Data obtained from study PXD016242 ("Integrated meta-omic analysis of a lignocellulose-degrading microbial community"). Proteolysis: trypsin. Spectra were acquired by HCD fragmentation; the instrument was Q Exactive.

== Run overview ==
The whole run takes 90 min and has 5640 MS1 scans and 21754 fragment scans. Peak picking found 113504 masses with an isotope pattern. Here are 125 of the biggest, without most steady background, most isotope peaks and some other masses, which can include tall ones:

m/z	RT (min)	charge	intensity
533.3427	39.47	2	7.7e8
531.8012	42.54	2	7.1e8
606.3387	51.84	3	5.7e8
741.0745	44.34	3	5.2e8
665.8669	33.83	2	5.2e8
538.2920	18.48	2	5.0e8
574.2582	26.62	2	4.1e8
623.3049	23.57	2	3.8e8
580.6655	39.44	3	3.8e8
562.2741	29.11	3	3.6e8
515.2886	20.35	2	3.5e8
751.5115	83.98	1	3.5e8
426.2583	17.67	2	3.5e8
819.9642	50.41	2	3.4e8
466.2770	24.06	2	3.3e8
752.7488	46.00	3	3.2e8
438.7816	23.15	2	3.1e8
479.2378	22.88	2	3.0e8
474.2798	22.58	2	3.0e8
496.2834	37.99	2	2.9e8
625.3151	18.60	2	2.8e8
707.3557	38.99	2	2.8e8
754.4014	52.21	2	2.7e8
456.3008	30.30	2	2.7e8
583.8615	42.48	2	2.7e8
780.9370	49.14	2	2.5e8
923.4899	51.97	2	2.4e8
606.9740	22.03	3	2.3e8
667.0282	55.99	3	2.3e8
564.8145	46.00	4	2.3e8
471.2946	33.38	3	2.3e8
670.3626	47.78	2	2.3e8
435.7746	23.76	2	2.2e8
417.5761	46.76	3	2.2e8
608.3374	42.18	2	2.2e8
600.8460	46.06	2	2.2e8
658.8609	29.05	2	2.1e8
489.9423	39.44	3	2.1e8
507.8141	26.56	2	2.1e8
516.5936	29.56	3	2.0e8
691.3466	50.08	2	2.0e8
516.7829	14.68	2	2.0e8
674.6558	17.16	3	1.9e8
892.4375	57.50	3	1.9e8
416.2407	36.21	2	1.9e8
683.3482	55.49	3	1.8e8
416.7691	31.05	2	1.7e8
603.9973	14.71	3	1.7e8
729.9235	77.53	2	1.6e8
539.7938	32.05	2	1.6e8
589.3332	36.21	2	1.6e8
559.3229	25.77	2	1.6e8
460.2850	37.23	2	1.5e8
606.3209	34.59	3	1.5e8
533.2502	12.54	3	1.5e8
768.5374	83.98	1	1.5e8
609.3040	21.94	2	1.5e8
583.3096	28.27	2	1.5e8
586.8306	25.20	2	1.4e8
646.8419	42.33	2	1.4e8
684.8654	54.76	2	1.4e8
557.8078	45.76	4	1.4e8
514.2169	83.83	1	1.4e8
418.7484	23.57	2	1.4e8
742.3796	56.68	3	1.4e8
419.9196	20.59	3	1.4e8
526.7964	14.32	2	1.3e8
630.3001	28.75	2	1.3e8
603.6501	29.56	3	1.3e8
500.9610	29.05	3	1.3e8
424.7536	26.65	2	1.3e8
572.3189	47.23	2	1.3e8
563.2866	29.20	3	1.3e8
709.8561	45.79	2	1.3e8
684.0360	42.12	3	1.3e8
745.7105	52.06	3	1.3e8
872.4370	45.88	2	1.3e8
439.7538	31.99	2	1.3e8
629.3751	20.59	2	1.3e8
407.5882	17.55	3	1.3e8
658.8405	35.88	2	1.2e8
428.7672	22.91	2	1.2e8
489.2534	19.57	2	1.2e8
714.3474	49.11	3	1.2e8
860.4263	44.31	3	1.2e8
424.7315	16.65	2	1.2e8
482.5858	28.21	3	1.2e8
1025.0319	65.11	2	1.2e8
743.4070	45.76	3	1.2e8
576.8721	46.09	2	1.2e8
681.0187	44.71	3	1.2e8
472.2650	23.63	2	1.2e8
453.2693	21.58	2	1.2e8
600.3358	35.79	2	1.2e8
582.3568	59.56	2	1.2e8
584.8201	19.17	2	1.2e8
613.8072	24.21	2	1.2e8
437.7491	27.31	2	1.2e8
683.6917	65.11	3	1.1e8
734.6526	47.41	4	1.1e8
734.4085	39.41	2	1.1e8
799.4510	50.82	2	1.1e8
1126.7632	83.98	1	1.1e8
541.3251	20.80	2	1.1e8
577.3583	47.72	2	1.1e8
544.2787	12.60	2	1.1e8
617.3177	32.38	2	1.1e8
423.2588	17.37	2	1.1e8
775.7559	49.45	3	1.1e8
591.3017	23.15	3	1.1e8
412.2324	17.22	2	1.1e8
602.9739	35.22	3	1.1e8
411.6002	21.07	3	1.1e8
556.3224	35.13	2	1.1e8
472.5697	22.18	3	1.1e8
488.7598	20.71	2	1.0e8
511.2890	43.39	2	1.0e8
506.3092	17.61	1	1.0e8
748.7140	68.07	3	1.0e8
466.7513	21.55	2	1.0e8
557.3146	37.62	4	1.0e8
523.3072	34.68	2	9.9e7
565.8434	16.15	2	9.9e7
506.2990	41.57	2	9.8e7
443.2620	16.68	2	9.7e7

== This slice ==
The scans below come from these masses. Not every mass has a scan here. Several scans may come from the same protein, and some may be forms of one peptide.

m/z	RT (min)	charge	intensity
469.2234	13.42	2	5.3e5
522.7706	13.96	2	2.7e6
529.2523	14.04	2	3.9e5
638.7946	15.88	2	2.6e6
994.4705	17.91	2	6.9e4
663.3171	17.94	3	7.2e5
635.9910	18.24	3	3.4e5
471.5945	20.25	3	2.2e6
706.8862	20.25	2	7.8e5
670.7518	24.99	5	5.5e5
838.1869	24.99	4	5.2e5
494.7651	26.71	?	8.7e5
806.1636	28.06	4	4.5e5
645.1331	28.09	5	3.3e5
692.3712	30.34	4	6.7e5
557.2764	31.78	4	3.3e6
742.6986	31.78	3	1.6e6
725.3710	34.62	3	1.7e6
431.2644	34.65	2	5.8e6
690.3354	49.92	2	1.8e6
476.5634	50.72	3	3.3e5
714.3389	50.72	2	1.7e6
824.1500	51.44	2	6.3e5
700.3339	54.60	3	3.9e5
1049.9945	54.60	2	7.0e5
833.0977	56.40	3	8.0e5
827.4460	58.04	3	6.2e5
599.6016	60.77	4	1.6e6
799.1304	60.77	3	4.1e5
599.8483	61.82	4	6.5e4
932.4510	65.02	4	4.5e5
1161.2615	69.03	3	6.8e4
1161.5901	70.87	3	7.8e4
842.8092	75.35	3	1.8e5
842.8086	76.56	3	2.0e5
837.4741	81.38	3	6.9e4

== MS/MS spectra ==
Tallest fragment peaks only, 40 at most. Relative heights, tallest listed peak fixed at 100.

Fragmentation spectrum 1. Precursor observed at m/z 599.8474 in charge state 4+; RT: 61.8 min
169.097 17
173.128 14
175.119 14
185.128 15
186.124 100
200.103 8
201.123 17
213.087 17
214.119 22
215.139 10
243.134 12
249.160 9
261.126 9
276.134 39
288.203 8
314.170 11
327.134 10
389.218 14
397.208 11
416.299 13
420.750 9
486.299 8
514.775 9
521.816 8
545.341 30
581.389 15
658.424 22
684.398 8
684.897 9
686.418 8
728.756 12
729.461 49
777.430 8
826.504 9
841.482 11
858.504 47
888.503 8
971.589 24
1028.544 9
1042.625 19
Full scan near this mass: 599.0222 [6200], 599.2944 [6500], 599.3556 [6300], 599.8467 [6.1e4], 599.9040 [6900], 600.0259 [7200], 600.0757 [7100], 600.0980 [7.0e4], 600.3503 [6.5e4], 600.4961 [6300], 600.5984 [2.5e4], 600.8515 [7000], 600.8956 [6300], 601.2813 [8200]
Peptide candidates:
1. NVFQIIKDAPDIALQ[+0.9840]AIELRK | confident, 99%
Protein: F420-non-reducing hydrogenase subunit A (mvhA, Q50783, Methanothermobacter thermautotrophicus)
Peak identities: 169.097 (internal AP), 185.128 (internal IA), 186.124 (a2), 213.087 (internal PD), 214.119 (b2), 215.139 (internal LQ[+0.9840]-CO), 243.134 (internal LQ[+0.9840]), 276.134 (internal FQ), 314.170 (internal ALQ[+0.9840]), 389.218 (internal FQI), 397.208 (internal APDI), 416.299 (y3), 420.750 (y7-H2O^2+), 486.299 (y8^2+), 521.816 (y9^2+), 545.341 (y4), 658.424 (y5), 684.398 (y12^2+), 684.897 (y12^2+ 13C), 729.461 (y6), 777.430 (y14^2+), 841.482 (y15^2+), 858.504 (y7), 971.589 (y8), 1042.625 (y9)

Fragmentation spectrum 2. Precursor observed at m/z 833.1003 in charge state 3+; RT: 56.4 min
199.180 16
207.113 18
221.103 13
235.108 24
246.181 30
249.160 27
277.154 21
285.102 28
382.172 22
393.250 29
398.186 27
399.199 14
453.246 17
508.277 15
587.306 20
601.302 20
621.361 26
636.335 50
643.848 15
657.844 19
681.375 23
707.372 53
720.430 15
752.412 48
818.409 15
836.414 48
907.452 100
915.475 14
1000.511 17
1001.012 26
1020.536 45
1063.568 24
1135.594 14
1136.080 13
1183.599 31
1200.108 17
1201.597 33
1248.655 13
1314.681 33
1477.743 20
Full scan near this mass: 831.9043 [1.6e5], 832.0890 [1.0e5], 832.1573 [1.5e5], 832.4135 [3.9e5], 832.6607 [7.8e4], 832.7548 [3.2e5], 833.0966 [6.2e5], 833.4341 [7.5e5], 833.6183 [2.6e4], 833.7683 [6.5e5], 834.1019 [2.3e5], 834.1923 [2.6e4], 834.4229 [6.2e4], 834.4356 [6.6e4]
Peptide candidates:
1. VGAGNVVDREGFLYLAEAGADFVK | confident, 99%
Protein: IMP dehydrogenase (Cthe_0681, A3DD87, Acetivibrio thermocellus)
Peak identities: 246.181 (y2), 249.160 (internal LY-CO), 277.154 (internal LY), 382.172 (b5-NH3), 393.250 (y3), 399.199 (b5), 508.277 (y4), 601.302 (b12^2+), 636.335 (y6), 657.844 (b13^2+), 707.372 (y7), 818.409 (y8-H2O), 836.414 (y8), 907.452 (y9), 1000.511 (y18^2+), 1001.012 (y18^2+ 13C), 1020.536 (y10), 1183.599 (y11), 1201.597 (b12), 1314.681 (b13), 1477.743 (b14)

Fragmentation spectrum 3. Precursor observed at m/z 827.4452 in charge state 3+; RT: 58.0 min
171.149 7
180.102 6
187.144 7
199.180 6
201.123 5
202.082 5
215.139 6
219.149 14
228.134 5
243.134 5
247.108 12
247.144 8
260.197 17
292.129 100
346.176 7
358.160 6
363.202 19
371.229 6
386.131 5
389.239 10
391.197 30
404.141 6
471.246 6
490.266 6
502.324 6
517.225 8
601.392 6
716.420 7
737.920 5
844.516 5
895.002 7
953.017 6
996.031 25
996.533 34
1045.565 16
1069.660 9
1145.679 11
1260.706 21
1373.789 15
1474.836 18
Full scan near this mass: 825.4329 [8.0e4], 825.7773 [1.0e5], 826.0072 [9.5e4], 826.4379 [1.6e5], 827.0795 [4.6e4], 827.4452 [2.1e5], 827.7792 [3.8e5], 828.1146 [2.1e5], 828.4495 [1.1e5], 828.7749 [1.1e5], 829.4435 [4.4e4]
Peptide candidates:
1. SGFVVSDSNLTIDSTLKDVIELK | confident, 99%
Protein: IMP dehydrogenase (Cthe_0681, A3DD87, Acetivibrio thermocellus)
Peak identities: 187.144 (internal LT-CO), 202.082 (internal SN), 215.139 (internal LT), 219.149 (internal FV-CO), 228.134 (internal NL), 243.134 (internal IE), 247.144 (internal FV), 260.197 (y2), 292.129 (b3), 363.202 (a4), 371.229 (y3-H2O), 389.239 (y3), 391.197 (b4), 404.141 (internal SDSN), 490.266 (b5), 502.324 (y4), 601.392 (y5), 716.420 (y6), 737.920 (y13^2+), 844.516 (y7), 895.002 (y16^2+), 996.031 (y18^2+), 996.533 (y18^2+ 13C), 1045.565 (y19^2+), 1145.679 (y10), 1260.706 (y11), 1373.789 (y12), 1474.836 (y13)

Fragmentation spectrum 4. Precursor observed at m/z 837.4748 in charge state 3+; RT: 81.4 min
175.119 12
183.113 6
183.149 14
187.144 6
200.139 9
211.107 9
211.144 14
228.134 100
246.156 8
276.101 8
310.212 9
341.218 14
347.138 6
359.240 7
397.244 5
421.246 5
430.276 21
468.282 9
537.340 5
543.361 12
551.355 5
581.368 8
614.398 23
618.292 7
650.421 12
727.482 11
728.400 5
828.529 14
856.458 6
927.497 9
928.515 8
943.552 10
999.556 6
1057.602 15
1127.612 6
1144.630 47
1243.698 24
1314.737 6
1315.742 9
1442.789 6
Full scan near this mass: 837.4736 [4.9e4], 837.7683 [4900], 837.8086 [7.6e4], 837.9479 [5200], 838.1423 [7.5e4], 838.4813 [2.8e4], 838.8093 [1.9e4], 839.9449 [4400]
Peptide candidates:
1. LNIPIVSAIMQSVSNDTLAIALAR | confident, 99%
Protein: IMP dehydrogenase (Cthe_0681, A3DD87, Acetivibrio thermocellus)
Peak identities: 175.119 (y1), 183.149 (internal IP-CO), 200.139 (a2), 211.107 (b2-NH3), 211.144 (internal IP), 228.134 (b2), 246.156 (y2), 310.212 (internal PIV), 341.218 (b3), 347.138 (internal MQS), 359.240 (y3), 397.244 (internal PIVS), 421.246 (b4-NH3), 430.276 (y4), 468.282 (internal PIVSA), 543.361 (y5), 551.355 (b5), 581.368 (internal PIVSAI), 614.398 (y6), 650.421 (b6), 727.482 (y7), 828.529 (y8), 943.552 (y9), 1057.602 (y10), 1127.612 (y11-NH3), 1144.630 (y11), 1243.698 (y12)

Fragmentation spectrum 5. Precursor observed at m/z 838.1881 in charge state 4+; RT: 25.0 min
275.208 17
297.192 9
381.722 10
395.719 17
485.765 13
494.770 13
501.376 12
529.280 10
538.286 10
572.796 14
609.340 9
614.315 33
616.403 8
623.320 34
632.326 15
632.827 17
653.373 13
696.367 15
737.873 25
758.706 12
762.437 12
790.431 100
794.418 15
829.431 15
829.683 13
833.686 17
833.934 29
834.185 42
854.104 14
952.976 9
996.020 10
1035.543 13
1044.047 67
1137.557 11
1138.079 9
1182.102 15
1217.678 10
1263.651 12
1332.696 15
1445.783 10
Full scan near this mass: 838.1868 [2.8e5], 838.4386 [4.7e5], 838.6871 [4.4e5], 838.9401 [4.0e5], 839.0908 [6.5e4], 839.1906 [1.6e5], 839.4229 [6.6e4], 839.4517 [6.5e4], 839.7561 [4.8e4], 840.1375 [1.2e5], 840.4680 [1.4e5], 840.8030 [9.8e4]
Peptide candidates:
1. ATGGRPIHPTSSTPGGISTELDDETQKDLLKK | fairly confident, 90%
Protein: F420-non-reducing hydrogenase subunit A (mvhA, Q50783, Methanothermobacter thermautotrophicus)
Peak identities: 275.208 (y2), 395.719 (b8^2+), 485.765 (b10-H2O^2+), 494.770 (b10^2+), 501.376 (y4), 529.280 (b11-H2O^2+), 538.286 (b11^2+), 572.796 (b12-H2O^2+), 609.340 (y10^2+), 616.403 (y5), 623.320 (b13-H2O^2+), 632.326 (b13^2+), 632.827 (b13^2+ 13C), 653.373 (b7), 696.367 (y19^3+), 737.873 (b16^2+), 762.437 (a8), 790.431 (b8), 794.418 (b17^2+), 833.686 (precursor-H2O^4+), 833.934 (precursor-NH3^4+), 834.185 (precursor-NH3^4+ 13C), 854.104 (y24^3+), 952.976 (b20^2+), 1035.543 (y19-NH3^2+), 1044.047 (y19^2+), 1138.079 (y21^2+), 1217.678 (y10), 1263.651 (b13), 1332.696 (y11), 1445.783 (y12)

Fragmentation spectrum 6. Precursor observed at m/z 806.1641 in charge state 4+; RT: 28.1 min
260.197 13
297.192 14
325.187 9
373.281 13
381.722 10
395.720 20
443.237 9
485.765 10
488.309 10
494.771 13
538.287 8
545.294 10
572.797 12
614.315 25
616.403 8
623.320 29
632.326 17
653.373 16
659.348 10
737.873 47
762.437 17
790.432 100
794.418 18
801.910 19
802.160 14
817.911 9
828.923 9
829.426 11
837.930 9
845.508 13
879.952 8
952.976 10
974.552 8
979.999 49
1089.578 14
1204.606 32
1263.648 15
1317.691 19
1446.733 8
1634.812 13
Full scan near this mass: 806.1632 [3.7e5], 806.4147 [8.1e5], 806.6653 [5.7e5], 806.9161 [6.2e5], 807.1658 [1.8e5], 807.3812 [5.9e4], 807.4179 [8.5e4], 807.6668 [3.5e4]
Compared with scan 5, this peptide measures about 128.10 Da lighter. Recurring here: scan 5's b8^2+, b10^2+, b11^2+, b13, b13^2+, b16^2+, b17^2+ and b20^2+. Shifted by that mass, divided by the ion's charge: that scan's y4 to 373.281 (y3 here), y5 to 488.309 (y4 here), y10 to 1089.578 (y9 here), y10^2+ to 545.294 (y9^2+ here), y11 to 1204.606 (y10 here).
Peptide candidates:
1. ATGGRPIHPTSSTPGGISTELDDETQKDLLK | confident, 99%
Protein: F420-non-reducing hydrogenase subunit A (mvhA, Q50783, Methanothermobacter thermautotrophicus)
Peak identities: 260.197 (y2), 325.187 (internal PGGI), 373.281 (y3), 395.720 (b8^2+), 443.237 (b5), 485.765 (b10-H2O^2+), 488.309 (y4), 494.771 (b10^2+), 538.287 (b11^2+), 545.294 (y9^2+), 572.797 (b12-H2O^2+), 616.403 (y5), 623.320 (b13-H2O^2+), 632.326 (b13^2+), 653.373 (b7), 659.348 (y11^2+), 737.873 (b16^2+), 762.437 (a8), 790.432 (b8), 794.418 (b17^2+), 801.910 (precursor-NH3^4+), 802.160 (precursor-NH3^4+ 13C), 817.911 (y14^2+), 828.923 (b18-H2O^2+), 829.426 (b18-NH3^2+), 837.930 (b18^2+), 845.508 (y7), 952.976 (b20^2+), 974.552 (y8), 979.999 (y18^2+), 1089.578 (y9), 1204.606 (y10), 1263.648 (b13), 1317.691 (y11), 1446.733 (y12), 1634.812 (y14)

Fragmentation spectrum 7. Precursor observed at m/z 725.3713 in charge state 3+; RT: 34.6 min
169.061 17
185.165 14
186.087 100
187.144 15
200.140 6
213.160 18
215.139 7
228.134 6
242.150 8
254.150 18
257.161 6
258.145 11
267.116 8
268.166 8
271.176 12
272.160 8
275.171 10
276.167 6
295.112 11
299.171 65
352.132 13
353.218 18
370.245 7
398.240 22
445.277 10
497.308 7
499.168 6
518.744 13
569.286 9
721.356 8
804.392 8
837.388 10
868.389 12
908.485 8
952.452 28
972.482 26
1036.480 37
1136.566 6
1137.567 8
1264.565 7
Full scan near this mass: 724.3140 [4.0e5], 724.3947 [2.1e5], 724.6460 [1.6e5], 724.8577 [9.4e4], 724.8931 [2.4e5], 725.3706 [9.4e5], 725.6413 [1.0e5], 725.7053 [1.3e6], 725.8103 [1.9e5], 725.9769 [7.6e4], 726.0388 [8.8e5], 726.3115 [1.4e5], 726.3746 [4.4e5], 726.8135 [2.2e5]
Peptide candidates:
1. ANIVVATIQNNPAM[+15.9949]EM[+15.9949]GIQK | confident, 99%
Protein: F420-non-reducing hydrogenase subunit A (mvhA, Q50783, Methanothermobacter thermautotrophicus)
Peak identities: 169.061 (b2-NH3), 185.165 (internal IV-CO), 186.087 (b2), 187.144 (internal TI-CO), 200.140 (internal NI-CO), 213.160 (internal IV), 215.139 (internal TI), 228.134 (internal NI), 242.150 (internal IQ), 254.150 (internal VAT-H2O), 257.161 (y2-H2O), 258.145 (y2-NH3), 271.176 (a3), 272.160 (internal VAT), 275.171 (y2), 299.171 (b3), 370.245 (y3-H2O), 398.240 (b4), 445.277 (y4), 497.308 (b5), 518.744 (y9^2+), 721.356 (y6), 804.392 (y7-CH4SO), 868.389 (y7), 972.482 (y9-CH4SO), 1036.480 (y9), 1264.565 (y11)

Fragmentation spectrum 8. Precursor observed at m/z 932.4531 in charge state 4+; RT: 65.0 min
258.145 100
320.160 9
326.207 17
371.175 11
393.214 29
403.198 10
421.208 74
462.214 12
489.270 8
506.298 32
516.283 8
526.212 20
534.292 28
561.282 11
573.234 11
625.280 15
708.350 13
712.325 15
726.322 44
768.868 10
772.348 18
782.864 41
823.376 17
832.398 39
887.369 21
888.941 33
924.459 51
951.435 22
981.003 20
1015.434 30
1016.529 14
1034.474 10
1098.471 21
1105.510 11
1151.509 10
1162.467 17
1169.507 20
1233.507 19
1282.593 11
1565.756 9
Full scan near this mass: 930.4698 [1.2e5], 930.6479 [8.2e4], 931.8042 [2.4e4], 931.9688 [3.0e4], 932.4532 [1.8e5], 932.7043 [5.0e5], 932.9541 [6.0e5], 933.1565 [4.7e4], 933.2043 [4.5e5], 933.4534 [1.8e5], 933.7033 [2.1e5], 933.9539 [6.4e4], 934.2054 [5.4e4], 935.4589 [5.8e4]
Peptide candidates:
1. TGVYIPIC[+57.0215]SDGGIVHDYHIVLALAM[+15.9949]GADFVMM[+31.9898]GR | doubtful, 20%
2. TGVYIPIC[+57.0215]SDGGIVHDYHIVLALAM[+15.9949]GADFVM[+31.9898]MGR | doubtful, 20%
3. none of these | tentative, 60%
Protein: IMP dehydrogenase (Cthe_0681, A3DD87, Acetivibrio thermocellus), if the peptide is right
Peak identities for the leading candidate: 258.145 (b3), 320.160 (internal GVY), 371.175 (internal PIC[+57.0215]), 393.214 (a4), 403.198 (b4-H2O), 421.208 (b4), 506.298 (a5), 516.283 (b5-H2O), 526.212 (y4), 534.292 (b5), 573.234 (internal PIC[+57.0215]SD), 625.280 (y5), 772.348 (y6), 887.369 (y7), 1015.434 (y9), 1098.471 (y10-CH4SO), 1162.467 (y10), 1169.507 (y11-CH4SO), 1233.507 (y11), 1282.593 (y12-CH4SO)

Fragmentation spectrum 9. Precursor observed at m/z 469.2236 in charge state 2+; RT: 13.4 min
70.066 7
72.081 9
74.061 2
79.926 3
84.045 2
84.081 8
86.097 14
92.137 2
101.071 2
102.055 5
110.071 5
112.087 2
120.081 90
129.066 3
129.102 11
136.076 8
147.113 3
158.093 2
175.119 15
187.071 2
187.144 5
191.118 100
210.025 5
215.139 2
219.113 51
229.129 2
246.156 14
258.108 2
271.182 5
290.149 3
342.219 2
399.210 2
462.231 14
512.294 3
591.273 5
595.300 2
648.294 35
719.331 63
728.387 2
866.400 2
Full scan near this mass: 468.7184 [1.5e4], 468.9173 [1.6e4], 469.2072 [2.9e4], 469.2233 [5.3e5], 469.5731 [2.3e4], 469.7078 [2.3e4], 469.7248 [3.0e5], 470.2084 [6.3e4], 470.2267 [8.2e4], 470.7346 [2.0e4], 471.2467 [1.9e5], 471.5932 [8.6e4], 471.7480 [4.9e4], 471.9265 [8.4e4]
Peptide candidates:
1. AFAGESQ[+0.9840]AR | confident, 98%
Protein: Rubrerythrin (Cthe_0860, A3DDR5, Acetivibrio thermocellus)
Peak identities: 84.045 (imm(E-H2O)), 101.071 (internal AG-CO), 102.055 (imm(E)), 112.087 (imm(R-NH3)), 120.081 (imm(F)), 129.066 (internal AG), 158.093 (y1-NH3), 175.119 (y1), 187.071 (internal GE), 191.118 (a2), 219.113 (b2), 229.129 (y2-NH3), 246.156 (y2), 258.108 (internal AGE), 290.149 (b3), 462.231 (y4), 591.273 (y5), 648.294 (y6), 719.331 (y7), 866.400 (y8)

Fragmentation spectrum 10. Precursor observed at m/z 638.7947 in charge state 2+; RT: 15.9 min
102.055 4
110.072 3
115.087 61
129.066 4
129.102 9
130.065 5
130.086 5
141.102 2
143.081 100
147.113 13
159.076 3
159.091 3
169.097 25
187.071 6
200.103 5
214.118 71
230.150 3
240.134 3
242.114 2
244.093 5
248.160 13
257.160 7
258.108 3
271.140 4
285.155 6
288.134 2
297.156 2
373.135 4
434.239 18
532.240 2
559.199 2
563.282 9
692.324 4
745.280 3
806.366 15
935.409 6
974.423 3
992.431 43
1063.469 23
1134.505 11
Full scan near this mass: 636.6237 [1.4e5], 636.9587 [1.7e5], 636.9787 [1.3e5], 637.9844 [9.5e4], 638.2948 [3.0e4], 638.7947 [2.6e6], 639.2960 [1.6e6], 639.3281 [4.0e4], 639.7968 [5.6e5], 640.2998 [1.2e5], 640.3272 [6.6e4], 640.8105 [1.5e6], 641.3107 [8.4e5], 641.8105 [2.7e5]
Peptide candidates:
1. AAAAGENEEWTK | confident, 99%
Protein: Rubrerythrin (Cthe_0860, A3DDR5, Acetivibrio thermocellus)
Peak identities: 102.055 (imm(E)), 115.087 (a2), 129.066 (internal AG), 129.102 (y1-H2O), 130.086 (y1-NH3), 143.081 (b2), 147.113 (y1), 159.076 (internal GE-CO), 159.091 (imm(W)), 187.071 (internal GE), 200.103 (internal AAG), 214.118 (b3), 230.150 (y2-H2O), 244.093 (internal EN), 248.160 (y2), 257.160 (a4), 258.108 (internal AGE), 271.140 (internal AAAG), 285.155 (b4), 288.134 (internal WT), 373.135 (internal ENE), 434.239 (y3), 532.240 (y9^2+), 563.282 (y4), 692.324 (y5), 806.366 (y6), 935.409 (y7), 974.423 (y8-H2O), 992.431 (y8), 1063.469 (y9), 1134.505 (y10)

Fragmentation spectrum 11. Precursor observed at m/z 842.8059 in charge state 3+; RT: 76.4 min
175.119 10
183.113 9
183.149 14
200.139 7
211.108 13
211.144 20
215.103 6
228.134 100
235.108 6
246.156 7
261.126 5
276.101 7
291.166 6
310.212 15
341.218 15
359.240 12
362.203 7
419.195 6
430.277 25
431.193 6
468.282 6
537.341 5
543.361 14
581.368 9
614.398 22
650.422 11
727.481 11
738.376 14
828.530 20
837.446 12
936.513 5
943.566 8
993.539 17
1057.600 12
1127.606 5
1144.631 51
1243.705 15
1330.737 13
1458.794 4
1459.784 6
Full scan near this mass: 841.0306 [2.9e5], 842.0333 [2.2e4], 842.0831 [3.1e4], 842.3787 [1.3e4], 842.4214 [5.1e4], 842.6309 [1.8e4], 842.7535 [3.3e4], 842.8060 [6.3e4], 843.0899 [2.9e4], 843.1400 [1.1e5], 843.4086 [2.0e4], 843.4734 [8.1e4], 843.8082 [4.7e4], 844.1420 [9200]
Relative to scan 4, the neutral mass is about 15.99 Da heavier. The peaks in common include scan 4's y4, y5, y6, y7, y8, y10, y11 and y12.
Peptide candidates:
1. LNIPIVSAIM[+15.9949]QSVSNDTLAIALAR | confident, 99%
Protein: IMP dehydrogenase (Cthe_0681, A3DD87, Acetivibrio thermocellus)
Peak identities: 175.119 (y1), 183.149 (internal IP-CO), 200.139 (a2), 211.108 (b2-NH3), 211.144 (internal IP), 228.134 (b2), 246.156 (y2), 261.126 (internal IM[+15.9949]), 276.101 (internal M[+15.9949]Q), 310.212 (internal PIV), 341.218 (b3), 359.240 (y3), 419.195 (internal SAIM[+15.9949]), 430.277 (y4), 468.282 (internal PIVSA), 543.361 (y5), 581.368 (internal PIVSAI), 614.398 (y6), 650.422 (b6), 727.481 (y7), 828.530 (y8), 1057.600 (y10), 1127.606 (y11-NH3), 1144.631 (y11), 1243.705 (y12), 1330.737 (y13), 1458.794 (y14)

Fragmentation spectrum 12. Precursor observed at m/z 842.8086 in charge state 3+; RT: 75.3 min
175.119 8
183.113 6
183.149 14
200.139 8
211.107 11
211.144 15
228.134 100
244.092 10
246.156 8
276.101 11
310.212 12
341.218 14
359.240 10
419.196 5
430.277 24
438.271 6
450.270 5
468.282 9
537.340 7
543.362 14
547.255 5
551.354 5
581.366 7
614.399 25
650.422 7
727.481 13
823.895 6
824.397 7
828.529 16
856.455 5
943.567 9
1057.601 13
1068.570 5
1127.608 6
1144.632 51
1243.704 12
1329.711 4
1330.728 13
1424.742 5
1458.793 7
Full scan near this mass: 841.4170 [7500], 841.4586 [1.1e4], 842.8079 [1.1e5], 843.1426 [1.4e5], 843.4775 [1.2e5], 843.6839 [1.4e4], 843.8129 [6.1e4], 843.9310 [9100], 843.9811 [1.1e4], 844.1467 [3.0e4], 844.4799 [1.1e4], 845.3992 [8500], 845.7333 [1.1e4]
The same precursor as scan 11. Shared peaks include scan 11's y6, y7, y8, y10, y11, y12, y13 and y14.
Peptide candidates:
1. LNIPIVSAIM[+15.9949]QSVSNDTLAIALAR | confident, 99%
Protein: IMP dehydrogenase (Cthe_0681, A3DD87, Acetivibrio thermocellus)
Peak identities: 175.119 (y1), 183.149 (internal IP-CO), 200.139 (a2), 211.107 (b2-NH3), 211.144 (internal IP), 228.134 (b2), 246.156 (y2), 276.101 (internal M[+15.9949]Q), 310.212 (internal PIV), 341.218 (b3), 359.240 (y3), 419.196 (internal SAIM[+15.9949]), 430.277 (y4), 438.271 (b4), 468.282 (internal PIVSA), 543.362 (y5), 551.354 (b5), 581.366 (internal PIVSAI), 614.399 (y6), 650.422 (b6), 727.481 (y7), 828.529 (y8), 1057.601 (y10), 1127.608 (y11-NH3), 1144.632 (y11), 1243.704 (y12), 1330.728 (y13), 1458.793 (y14)

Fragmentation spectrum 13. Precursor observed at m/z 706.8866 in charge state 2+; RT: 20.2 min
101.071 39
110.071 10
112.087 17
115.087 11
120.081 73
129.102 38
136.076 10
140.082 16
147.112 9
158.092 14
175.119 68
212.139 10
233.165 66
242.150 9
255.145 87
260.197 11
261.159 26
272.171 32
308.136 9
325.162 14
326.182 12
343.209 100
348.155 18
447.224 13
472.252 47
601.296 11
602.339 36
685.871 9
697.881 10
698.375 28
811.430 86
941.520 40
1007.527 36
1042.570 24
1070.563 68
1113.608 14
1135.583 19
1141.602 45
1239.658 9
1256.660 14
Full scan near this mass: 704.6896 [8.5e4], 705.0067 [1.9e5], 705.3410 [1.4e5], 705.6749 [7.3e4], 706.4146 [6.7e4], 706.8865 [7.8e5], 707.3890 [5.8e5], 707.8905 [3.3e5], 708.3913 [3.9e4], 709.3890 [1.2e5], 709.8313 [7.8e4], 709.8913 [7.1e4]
Peptide candidates:
1. FLQGRPIEEAPR | confident, 99%
Protein: F420-non-reducing hydrogenase subunit A (mvhA, Q50783, Methanothermobacter thermautotrophicus)
Peak identities: 101.071 (imm(Q)), 112.087 (imm(R-NH3)), 120.081 (imm(F)), 158.092 (y1-NH3), 175.119 (y1), 233.165 (a2), 242.150 (internal LQ), 255.145 (y2-NH3), 261.159 (b2), 272.171 (y2), 326.182 (y3-NH3), 343.209 (y3), 472.252 (y4), 601.296 (y5), 602.339 (b5), 697.881 (precursor-H2O^2+), 698.375 (precursor-NH3^2+), 811.430 (y7), 941.520 (b8), 1007.527 (y9-NH3), 1042.570 (a9), 1070.563 (b9), 1113.608 (a10), 1135.583 (y10-NH3), 1141.602 (b10)

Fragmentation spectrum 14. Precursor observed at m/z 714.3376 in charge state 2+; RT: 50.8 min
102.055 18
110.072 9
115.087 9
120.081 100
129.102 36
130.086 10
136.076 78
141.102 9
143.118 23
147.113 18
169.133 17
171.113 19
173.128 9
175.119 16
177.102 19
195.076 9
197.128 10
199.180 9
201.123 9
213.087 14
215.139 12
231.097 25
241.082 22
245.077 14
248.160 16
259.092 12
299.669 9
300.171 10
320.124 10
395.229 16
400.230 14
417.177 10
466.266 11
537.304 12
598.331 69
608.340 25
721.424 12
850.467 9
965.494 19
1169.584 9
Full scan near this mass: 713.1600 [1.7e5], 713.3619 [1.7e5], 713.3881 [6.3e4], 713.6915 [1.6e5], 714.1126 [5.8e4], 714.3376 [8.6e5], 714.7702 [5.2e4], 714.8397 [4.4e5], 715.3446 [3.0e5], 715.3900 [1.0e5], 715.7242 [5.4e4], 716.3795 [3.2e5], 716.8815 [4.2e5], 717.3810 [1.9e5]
Peptide candidates:
1. EEGFDEIAAAFTK | confident, 99%
Protein: Rubrerythrin (Cthe_0860, A3DDR5, Acetivibrio thermocellus)
Peak identities: 102.055 (a1), 120.081 (imm(F)), 129.102 (y1-H2O), 130.086 (y1-NH3), 147.113 (y1), 231.097 (a2), 241.082 (b2-H2O), 245.077 (internal DE), 248.160 (y2), 259.092 (b2), 320.124 (internal GFD), 395.229 (y3), 466.266 (y4), 537.304 (y5), 608.340 (y6), 721.424 (y7), 850.467 (y8), 965.494 (y9), 1169.584 (y11)

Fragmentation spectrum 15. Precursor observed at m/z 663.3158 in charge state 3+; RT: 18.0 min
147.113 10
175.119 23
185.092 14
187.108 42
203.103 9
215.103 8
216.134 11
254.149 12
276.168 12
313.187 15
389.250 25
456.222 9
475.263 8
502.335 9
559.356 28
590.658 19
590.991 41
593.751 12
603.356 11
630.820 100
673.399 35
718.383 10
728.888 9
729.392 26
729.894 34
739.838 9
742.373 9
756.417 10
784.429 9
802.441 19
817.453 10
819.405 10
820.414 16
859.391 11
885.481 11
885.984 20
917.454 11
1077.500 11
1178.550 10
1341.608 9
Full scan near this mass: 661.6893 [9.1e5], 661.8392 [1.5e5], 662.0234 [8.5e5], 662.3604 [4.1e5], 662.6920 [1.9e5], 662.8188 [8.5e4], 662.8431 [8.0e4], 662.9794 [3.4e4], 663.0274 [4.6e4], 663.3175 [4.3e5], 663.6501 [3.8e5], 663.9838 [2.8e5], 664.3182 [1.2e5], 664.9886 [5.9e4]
Peptide candidates:
1. GTLTHHYTC[+57.0215]DENGLITR | confident, 99%
Protein: a variant or close relative of F420-non-reducing hydrogenase subunit A (mvhA, Q50783, Methanothermobacter thermautotrophicus)
Peak identities: 175.119 (y1), 254.149 (b3-H2O), 276.168 (y2), 389.250 (y3), 456.222 (b8^2+), 502.335 (y4), 559.356 (y5), 593.751 (b10^2+), 673.399 (y6), 739.838 (y12^2+), 784.429 (y7-H2O), 802.441 (y7), 1077.500 (y9), 1178.550 (y10), 1341.608 (y11)

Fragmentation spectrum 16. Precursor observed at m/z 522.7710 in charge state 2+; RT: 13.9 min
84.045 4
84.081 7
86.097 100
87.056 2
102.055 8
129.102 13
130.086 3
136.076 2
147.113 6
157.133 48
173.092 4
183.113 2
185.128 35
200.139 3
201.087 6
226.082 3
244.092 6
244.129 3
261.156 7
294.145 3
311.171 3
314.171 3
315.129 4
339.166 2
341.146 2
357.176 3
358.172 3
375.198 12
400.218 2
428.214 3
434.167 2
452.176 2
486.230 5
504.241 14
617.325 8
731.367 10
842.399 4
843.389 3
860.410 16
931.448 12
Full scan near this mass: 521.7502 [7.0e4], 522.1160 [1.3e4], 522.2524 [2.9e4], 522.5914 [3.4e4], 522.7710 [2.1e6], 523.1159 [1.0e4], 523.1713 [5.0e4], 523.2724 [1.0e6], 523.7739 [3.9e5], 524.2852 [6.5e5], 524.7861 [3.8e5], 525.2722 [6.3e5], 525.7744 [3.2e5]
Peptide candidates:
1. LAENIENNK | confident, 99%
Protein: Rubrerythrin (Cthe_0860, A3DDR5, Acetivibrio thermocellus)
Peak identities: 84.045 (imm(E-H2O)), 84.081 (imm(K-NH3)), 86.097 (imm(L/I)), 87.056 (imm(N)), 102.055 (imm(E)), 129.102 (y1-H2O), 130.086 (y1-NH3), 147.113 (y1), 157.133 (a2), 173.092 (internal AE-CO), 185.128 (b2), 201.087 (internal AE), 226.082 (internal EN-H2O), 244.092 (internal EN), 244.129 (y2-NH3), 261.156 (y2), 314.171 (b3), 315.129 (internal AEN), 339.166 (internal ENI-H2O), 357.176 (internal ENI), 358.172 (y3-NH3), 375.198 (y3), 400.218 (a4), 428.214 (b4), 486.230 (y4-H2O), 504.241 (y4), 617.325 (y5), 731.367 (y6), 842.399 (y7-H2O), 843.389 (y7-NH3), 860.410 (y7), 931.448 (y8)

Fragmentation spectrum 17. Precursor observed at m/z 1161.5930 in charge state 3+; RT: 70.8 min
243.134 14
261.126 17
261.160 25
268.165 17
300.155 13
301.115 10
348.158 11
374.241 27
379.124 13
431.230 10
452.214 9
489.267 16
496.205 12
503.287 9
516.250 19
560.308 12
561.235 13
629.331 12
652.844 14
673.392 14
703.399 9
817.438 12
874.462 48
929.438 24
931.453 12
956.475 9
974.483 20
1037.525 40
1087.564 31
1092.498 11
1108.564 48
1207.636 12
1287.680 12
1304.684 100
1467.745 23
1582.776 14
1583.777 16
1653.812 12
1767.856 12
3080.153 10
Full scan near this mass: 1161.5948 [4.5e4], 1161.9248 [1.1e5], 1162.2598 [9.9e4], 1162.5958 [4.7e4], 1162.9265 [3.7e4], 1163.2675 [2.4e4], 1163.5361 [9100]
Peptide candidates:
1. FLLEGLN[+0.9840]GELPASIM[+15.9949]INADYPVAYGNTLDNLK | fairly confident, 90%
Protein: Rubrerythrin (Cthe_0860, A3DDR5, Acetivibrio thermocellus)
Peak identities: 243.134 (internal LE), 261.126 (internal IM[+15.9949]), 261.160 (b2), 268.165 (internal PVA), 300.155 (internal LEG), 301.115 (internal NAD), 348.158 (internal SIM[+15.9949]), 374.241 (b3), 431.230 (internal YPVA), 489.267 (y4), 503.287 (b4), 516.250 (internal PASIM[+15.9949]), 560.308 (b5), 629.331 (internal PASIM[+15.9949]I), 652.844 (y12^2+), 673.392 (b6), 703.399 (y6), 817.438 (y7), 874.462 (y8), 956.475 (b9-H2O), 974.483 (b9), 1037.525 (y9), 1087.564 (b10), 1108.564 (y10), 1207.636 (y11), 1304.684 (y12), 1467.745 (y13), 1582.776 (y14), 1583.777 (y14 13C), 1653.812 (y15), 1767.856 (y16)

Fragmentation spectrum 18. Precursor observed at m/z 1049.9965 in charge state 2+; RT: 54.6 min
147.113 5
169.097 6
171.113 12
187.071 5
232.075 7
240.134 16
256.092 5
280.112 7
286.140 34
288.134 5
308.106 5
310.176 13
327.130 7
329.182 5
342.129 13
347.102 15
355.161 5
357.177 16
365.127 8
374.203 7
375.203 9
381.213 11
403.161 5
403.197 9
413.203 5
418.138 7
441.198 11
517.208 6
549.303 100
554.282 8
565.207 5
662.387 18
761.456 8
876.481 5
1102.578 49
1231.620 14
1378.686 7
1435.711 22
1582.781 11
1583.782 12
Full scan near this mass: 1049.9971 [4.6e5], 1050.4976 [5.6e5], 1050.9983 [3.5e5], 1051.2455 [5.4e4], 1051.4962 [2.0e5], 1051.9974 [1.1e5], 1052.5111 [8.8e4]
Peptide candidates:
1. AVDAC[+57.0215]FGFEPEDVLPAAYK | confident, 99%
Protein: F420-non-reducing hydrogenase subunit A (mvhA, Q50783, Methanothermobacter thermautotrophicus)
Peak identities: 147.113 (y1), 169.097 (internal PA), 171.113 (b2), 187.071 (internal DA), 232.075 (internal AC[+57.0215]), 240.134 (internal PAA), 280.112 (internal C[+57.0215]F-CO), 286.140 (b3), 308.106 (internal C[+57.0215]F), 310.176 (y2), 329.182 (a4), 342.129 (internal PED), 347.102 (internal DAC[+57.0215]), 357.177 (b4), 365.127 (internal C[+57.0215]FG), 381.213 (y3), 403.197 (internal PAAY), 441.198 (internal PEDV), 517.208 (b5), 549.303 (y5), 554.282 (internal PEDVL), 662.387 (y6), 761.456 (y7), 876.481 (y8), 1102.578 (y10), 1231.620 (y11), 1378.686 (y12), 1435.711 (y13), 1582.781 (y14), 1583.782 (y14 13C)

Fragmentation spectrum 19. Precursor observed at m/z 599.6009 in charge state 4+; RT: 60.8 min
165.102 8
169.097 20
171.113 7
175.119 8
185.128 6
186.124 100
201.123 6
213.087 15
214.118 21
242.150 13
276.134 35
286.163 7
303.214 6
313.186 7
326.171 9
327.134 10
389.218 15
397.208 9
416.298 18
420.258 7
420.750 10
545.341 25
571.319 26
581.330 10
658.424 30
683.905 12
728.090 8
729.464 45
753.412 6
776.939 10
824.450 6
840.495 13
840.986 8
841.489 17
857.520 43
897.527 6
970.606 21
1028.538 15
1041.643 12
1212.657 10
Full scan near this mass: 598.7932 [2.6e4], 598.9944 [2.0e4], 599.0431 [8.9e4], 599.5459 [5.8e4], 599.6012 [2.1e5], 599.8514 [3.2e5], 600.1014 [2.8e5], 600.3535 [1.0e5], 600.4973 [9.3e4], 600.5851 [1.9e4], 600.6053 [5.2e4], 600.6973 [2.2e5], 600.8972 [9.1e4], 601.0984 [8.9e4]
Relative to scan 1, this peptide measures about 0.99 Da lighter. The peaks in common include scan 1's b2, y3, y4, y5 and y6. Moved by the same mass, divided by the ion's charge: that scan's y7 to 857.520, y8 to 970.606, y9 to 1041.643, y12^2+ to 683.905, y14^2+ to 776.939.
Peptide candidates:
1. NVFQIIKDAPDIALQAIELRK | confident, 99%
Protein: F420-non-reducing hydrogenase subunit A (mvhA, Q50783, Methanothermobacter thermautotrophicus)
Peak identities: 169.097 (internal AP), 185.128 (internal IA), 186.124 (a2), 213.087 (internal PD), 214.118 (b2), 242.150 (internal QI), 276.134 (internal FQ), 303.214 (y2), 313.186 (internal ALQ), 326.171 (internal PDI), 389.218 (internal FQI), 397.208 (internal APDI), 416.298 (y3), 420.258 (y7-H2O^2+), 420.750 (y7-NH3^2+), 545.341 (y4), 658.424 (y5), 683.905 (y12^2+), 728.090 (y19^3+), 729.464 (y6), 776.939 (y14^2+), 840.495 (y7-NH3), 840.986 (y15^2+), 857.520 (y7), 897.527 (y16^2+), 970.606 (y8), 1041.643 (y9)

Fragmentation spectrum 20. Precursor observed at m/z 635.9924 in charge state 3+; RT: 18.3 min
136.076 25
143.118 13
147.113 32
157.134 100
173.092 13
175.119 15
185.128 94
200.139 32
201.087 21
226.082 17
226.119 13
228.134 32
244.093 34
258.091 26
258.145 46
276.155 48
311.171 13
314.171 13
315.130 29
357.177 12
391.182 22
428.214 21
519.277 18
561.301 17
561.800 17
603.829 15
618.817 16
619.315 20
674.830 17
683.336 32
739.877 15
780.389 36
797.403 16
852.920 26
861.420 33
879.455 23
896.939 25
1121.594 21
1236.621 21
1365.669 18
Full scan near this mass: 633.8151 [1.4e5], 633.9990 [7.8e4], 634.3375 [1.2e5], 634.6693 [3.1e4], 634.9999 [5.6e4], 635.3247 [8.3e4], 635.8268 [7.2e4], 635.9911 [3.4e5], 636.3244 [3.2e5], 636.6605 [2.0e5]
Compared with scan 16, this peptide measures about 861.43 Da heavier. Shared peaks include that scan's b2, b3, b4 and y1. Shifted by that mass: scan 16's y3 to 1236.621 (y10 here), y4 to 1365.669 (y11 here).
Peptide candidates:
1. LAENIEN[+0.9840]NKVFNKDEK | fairly confident, 95%
Protein: Rubrerythrin (Cthe_0860, A3DDR5, Acetivibrio thermocellus)
Peak identities: 147.113 (y1), 157.134 (a2), 173.092 (internal AE-CO), 185.128 (b2), 200.139 (internal NI-CO), 201.087 (internal AE), 226.082 (internal EN-H2O), 228.134 (internal NI), 244.093 (internal EN), 258.145 (y2-H2O), 276.155 (y2), 314.171 (b3), 315.130 (internal AEN), 357.177 (internal ENI), 391.182 (y3), 428.214 (b4), 519.277 (y4), 561.301 (y9^2+), 561.800 (y9^2+ 13C), 618.817 (y10^2+), 619.315 (y10^2+ 13C), 683.336 (y11^2+), 739.877 (y12^2+), 780.389 (y6), 861.420 (y14^2+), 879.455 (y7), 896.939 (y15^2+), 1121.594 (y9), 1236.621 (y10), 1365.669 (y11)

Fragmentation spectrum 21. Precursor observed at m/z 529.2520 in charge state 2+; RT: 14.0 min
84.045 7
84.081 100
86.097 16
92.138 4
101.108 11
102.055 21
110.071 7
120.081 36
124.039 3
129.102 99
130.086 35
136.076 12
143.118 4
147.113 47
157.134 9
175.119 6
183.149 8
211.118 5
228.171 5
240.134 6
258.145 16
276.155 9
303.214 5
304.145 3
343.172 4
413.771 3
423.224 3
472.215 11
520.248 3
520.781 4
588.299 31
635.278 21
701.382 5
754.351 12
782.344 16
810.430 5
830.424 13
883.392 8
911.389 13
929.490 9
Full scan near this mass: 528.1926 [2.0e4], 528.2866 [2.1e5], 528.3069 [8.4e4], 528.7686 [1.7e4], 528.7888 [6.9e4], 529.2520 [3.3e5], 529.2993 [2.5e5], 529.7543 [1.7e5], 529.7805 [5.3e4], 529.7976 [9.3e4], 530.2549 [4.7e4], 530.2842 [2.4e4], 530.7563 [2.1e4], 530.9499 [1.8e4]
Peptide candidates:
1. ARDEYFEK | confident, 99%
Protein: IMP dehydrogenase (Cthe_0681, A3DD87, Acetivibrio thermocellus)
Peak identities: 84.045 (imm(E-H2O)), 84.081 (imm(K-NH3)), 101.108 (imm(K)), 102.055 (imm(E)), 120.081 (imm(F)), 129.102 (y1-H2O), 130.086 (y1-NH3), 136.076 (imm(Y)), 147.113 (y1), 211.118 (b2-NH3), 258.145 (y2-H2O), 276.155 (y2), 343.172 (b3), 423.224 (y3), 472.215 (b4), 520.248 (precursor-H2O^2+), 635.278 (b5), 754.351 (a6), 782.344 (b6), 883.392 (a7), 911.389 (b7)

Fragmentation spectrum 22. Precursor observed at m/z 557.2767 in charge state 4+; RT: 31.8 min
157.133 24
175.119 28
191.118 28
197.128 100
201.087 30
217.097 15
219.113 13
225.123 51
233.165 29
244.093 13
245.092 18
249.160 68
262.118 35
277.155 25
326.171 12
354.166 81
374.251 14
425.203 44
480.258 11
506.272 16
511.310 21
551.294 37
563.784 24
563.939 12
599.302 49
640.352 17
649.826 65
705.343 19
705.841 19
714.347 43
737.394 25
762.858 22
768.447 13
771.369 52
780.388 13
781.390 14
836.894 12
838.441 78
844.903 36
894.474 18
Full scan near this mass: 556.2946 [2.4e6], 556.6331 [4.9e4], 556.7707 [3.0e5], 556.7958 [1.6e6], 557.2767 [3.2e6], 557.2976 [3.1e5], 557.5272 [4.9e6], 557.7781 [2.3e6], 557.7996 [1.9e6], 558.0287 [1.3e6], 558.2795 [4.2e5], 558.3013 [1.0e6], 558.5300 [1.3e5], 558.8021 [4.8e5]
Peptide candidates:
1. [-17.0265]-QIEAIFNETADNEKEHAKR | confident, 99%
Protein: Rubrerythrin (Cthe_0860, A3DDR5, Acetivibrio thermocellus)
Peak identities: 175.119 (y1), 197.128 (a2), 201.087 (internal EA), 225.123 (b2), 244.093 (internal NE), 262.118 (internal FN), 326.171 (a3), 354.166 (b3), 374.251 (y3), 425.203 (b4), 506.272 (y8^2+), 511.310 (y4), 563.784 (y9^2+), 599.302 (y10^2+), 640.352 (y5), 649.826 (y11^2+), 705.343 (y12-H2O^2+), 705.841 (y12-H2O^2+ 13C), 714.347 (y12^2+), 762.858 (y13-NH3^2+), 768.447 (y6), 771.369 (y13^2+), 781.390 (b7-H2O), 844.903 (y14^2+)

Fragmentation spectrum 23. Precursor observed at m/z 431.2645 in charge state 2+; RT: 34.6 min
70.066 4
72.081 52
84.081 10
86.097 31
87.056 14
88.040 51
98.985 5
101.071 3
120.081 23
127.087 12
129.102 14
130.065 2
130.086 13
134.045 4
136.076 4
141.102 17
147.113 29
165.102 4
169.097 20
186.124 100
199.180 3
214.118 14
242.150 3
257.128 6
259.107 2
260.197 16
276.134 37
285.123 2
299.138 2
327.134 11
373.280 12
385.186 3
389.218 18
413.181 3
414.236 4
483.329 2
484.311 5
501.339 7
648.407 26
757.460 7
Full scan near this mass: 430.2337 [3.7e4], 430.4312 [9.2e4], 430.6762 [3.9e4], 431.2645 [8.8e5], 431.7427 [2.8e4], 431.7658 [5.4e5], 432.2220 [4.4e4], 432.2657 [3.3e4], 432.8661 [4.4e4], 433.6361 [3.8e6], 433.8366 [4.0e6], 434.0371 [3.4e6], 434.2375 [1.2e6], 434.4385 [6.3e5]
Peptide candidates:
1. NVFQIIK | confident, 99%
Protein: F420-non-reducing hydrogenase subunit A (mvhA, Q50783, Methanothermobacter thermautotrophicus)
Peak identities: 72.081 (imm(V)), 84.081 (imm(K-NH3)), 86.097 (imm(L/I)), 87.056 (a1), 101.071 (imm(Q)), 120.081 (imm(F)), 129.102 (y1-H2O), 130.086 (y1-NH3), 147.113 (y1), 186.124 (a2), 214.118 (b2), 242.150 (internal QI), 260.197 (y2), 276.134 (internal FQ), 373.280 (y3), 389.218 (internal FQI), 483.329 (y4-H2O), 484.311 (y4-NH3), 501.339 (y4), 648.407 (y5)

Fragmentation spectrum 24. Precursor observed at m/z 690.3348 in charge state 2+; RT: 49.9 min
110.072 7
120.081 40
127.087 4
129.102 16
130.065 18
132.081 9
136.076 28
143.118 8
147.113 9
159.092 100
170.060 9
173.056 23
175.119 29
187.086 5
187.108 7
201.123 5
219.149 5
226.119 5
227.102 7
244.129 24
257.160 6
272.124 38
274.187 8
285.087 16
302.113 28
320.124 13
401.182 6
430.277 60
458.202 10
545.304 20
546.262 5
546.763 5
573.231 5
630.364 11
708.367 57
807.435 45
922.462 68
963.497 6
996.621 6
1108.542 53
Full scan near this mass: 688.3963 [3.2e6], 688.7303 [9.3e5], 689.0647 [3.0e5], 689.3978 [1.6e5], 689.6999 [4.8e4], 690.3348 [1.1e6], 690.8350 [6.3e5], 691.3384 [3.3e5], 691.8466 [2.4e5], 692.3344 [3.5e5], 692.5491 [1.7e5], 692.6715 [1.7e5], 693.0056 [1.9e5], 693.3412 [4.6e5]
Peptide candidates:
1. DGVWDVYDGVVR | confident, 99%
Protein: a variant or close relative of F420-non-reducing hydrogenase subunit A (mvhA, Q50783, Methanothermobacter thermautotrophicus)
Peak identities: 136.076 (imm(Y)), 159.092 (imm(W)), 173.056 (b2), 175.119 (y1), 244.129 (a3), 257.160 (y2-NH3), 272.124 (b3), 274.187 (y2), 302.113 (internal WD), 401.182 (internal VWD), 430.277 (y4), 458.202 (b4), 545.304 (y5), 546.262 (y9-NH3^2+), 546.763 (y9-NH3^2+ 13C), 573.231 (b5), 708.367 (y6), 807.435 (y7), 922.462 (y8), 1108.542 (y9)

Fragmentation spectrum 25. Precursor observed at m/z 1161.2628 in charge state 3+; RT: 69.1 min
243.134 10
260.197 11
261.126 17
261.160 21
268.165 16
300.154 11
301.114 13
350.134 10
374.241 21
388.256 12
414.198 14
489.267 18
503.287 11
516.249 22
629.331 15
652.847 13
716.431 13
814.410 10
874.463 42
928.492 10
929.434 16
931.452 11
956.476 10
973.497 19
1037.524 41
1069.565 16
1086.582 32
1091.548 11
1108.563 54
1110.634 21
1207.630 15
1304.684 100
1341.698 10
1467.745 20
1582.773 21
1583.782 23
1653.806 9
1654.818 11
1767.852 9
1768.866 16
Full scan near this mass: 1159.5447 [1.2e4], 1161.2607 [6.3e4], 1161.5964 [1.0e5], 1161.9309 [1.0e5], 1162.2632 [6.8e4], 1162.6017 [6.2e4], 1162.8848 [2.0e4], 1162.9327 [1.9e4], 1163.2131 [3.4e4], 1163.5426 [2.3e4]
Relative to scan 17, the neutral mass is about 0.99 Da lighter. Shared peaks include scan 17's y10, y11, y12, y12^2+, y13, y14, y15 and y16. Shifted by that mass: that scan's b9 to 973.497, b10 to 1086.582.
Peptide candidates:
1. FLLEGLNGELPASIM[+15.9949]INADYPVAYGNTLDNLK | confident, 99%
Protein: Rubrerythrin (Cthe_0860, A3DDR5, Acetivibrio thermocellus)
Peak identities: 243.134 (internal LE), 260.197 (y2), 261.126 (internal IM[+15.9949]), 261.160 (b2), 268.165 (internal PVA), 300.154 (internal LEG), 301.114 (internal NGE), 350.134 (internal ADY), 374.241 (b3), 414.198 (internal EGLN), 489.267 (y4), 503.287 (b4), 516.249 (internal PASIM[+15.9949]), 629.331 (internal PASIM[+15.9949]I), 652.847 (y12^2+), 874.463 (y8), 956.476 (b9-NH3), 973.497 (b9), 1037.524 (y9), 1086.582 (b10), 1108.563 (y10), 1207.630 (y11), 1304.684 (y12), 1341.698 (b13), 1467.745 (y13), 1582.773 (y14), 1583.782 (y14 13C), 1653.806 (y15), 1654.818 (y15 13C), 1767.852 (y16), 1768.866 (y16 13C)

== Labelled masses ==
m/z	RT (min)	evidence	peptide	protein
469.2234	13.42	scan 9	AFAGESQ[+0.9840]AR	Rubrerythrin (A3DDR5)
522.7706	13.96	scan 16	LAENIENNK	Rubrerythrin (A3DDR5)
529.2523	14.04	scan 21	ARDEYFEK	IMP dehydrogenase (A3DD87)
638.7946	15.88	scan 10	AAAAGENEEWTK	Rubrerythrin (A3DDR5)
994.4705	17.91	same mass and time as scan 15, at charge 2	GTLTHHYTC[+57.0215]DENGLITR	a variant or close relative of mvhA
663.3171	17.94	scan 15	GTLTHHYTC[+57.0215]DENGLITR	a variant or close relative of mvhA
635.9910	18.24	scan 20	LAENIEN[+0.9840]NKVFNKDEK	Rubrerythrin (A3DDR5)
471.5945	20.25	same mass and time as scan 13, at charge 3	FLQGRPIEEAPR	mvhA
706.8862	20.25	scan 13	FLQGRPIEEAPR	mvhA
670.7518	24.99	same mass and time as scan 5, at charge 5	ATGGRPIHPTSSTPGGISTELDDETQKDLLKK	mvhA
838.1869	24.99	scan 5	ATGGRPIHPTSSTPGGISTELDDETQKDLLKK	mvhA
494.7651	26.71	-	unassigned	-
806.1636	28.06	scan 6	ATGGRPIHPTSSTPGGISTELDDETQKDLLK	mvhA
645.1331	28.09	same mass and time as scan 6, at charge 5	ATGGRPIHPTSSTPGGISTELDDETQKDLLK	mvhA
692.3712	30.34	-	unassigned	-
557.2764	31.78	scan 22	[-17.0265]-QIEAIFNETADNEKEHAKR	Rubrerythrin (A3DDR5)
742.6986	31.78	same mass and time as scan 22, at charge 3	[-17.0265]-QIEAIFNETADNEKEHAKR	Rubrerythrin (A3DDR5)
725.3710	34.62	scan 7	ANIVVATIQNNPAM[+15.9949]EM[+15.9949]GIQK	mvhA
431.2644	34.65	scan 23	NVFQIIK	mvhA
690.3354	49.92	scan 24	DGVWDVYDGVVR	a variant or close relative of mvhA
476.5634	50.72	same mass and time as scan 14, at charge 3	EEGFDEIAAAFTK	Rubrerythrin (A3DDR5)
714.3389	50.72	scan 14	EEGFDEIAAAFTK	Rubrerythrin (A3DDR5)
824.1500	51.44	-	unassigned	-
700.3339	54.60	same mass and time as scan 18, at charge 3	AVDAC[+57.0215]FGFEPEDVLPAAYK	mvhA
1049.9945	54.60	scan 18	AVDAC[+57.0215]FGFEPEDVLPAAYK	mvhA
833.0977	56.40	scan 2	VGAGNVVDREGFLYLAEAGADFVK	IMP dehydrogenase (A3DD87)
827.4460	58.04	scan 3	SGFVVSDSNLTIDSTLKDVIELK	IMP dehydrogenase (A3DD87)
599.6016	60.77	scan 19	NVFQIIKDAPDIALQAIELRK	mvhA
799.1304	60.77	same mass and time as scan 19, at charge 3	NVFQIIKDAPDIALQAIELRK	mvhA
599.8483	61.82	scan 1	NVFQIIKDAPDIALQ[+0.9840]AIELRK	mvhA
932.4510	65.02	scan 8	TGVYIPIC[+57.0215]SDGGIVHDYHIVLALAM[+15.9949]GADFVMM[+31.9898]GR (only a guess)	IMP dehydrogenase (A3DD87), if the peptide is right
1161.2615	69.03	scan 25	FLLEGLNGELPASIM[+15.9949]INADYPVAYGNTLDNLK	Rubrerythrin (A3DDR5)
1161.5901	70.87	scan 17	FLLEGLN[+0.9840]GELPASIM[+15.9949]INADYPVAYGNTLDNLK	Rubrerythrin (A3DDR5)
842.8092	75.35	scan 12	LNIPIVSAIM[+15.9949]QSVSNDTLAIALAR	IMP dehydrogenase (A3DD87)
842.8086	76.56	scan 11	LNIPIVSAIM[+15.9949]QSVSNDTLAIALAR	IMP dehydrogenase (A3DD87)
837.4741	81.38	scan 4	LNIPIVSAIMQSVSNDTLAIALAR	IMP dehydrogenase (A3DD87)

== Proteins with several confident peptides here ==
- Scans 1, 5, 6, 7, 13, 15, 18, 19, 23 and 24: 9 peptides of F420-non-reducing hydrogenase subunit A (mvhA, Q50783, Methanothermobacter thermautotrophicus) or of its close relatives.
- Scans 2, 3, 4, 11, 12 and 21: 4 peptides of IMP dehydrogenase (Cthe_0681, A3DD87, Acetivibrio thermocellus). These scans cover residues 50-73, 101-123, 285-308 and 339-346 of its 497 residues. Scan 8 may belong here too.
- Scans 9, 10, 14, 16, 17, 20, 22 and 25: 7 peptides of Rubrerythrin (Cthe_0860, A3DDR5, Acetivibrio thermocellus). These scans cover residues 16-24, 41-59, 63-106, 117-129 and 144-159 of its 197 residues.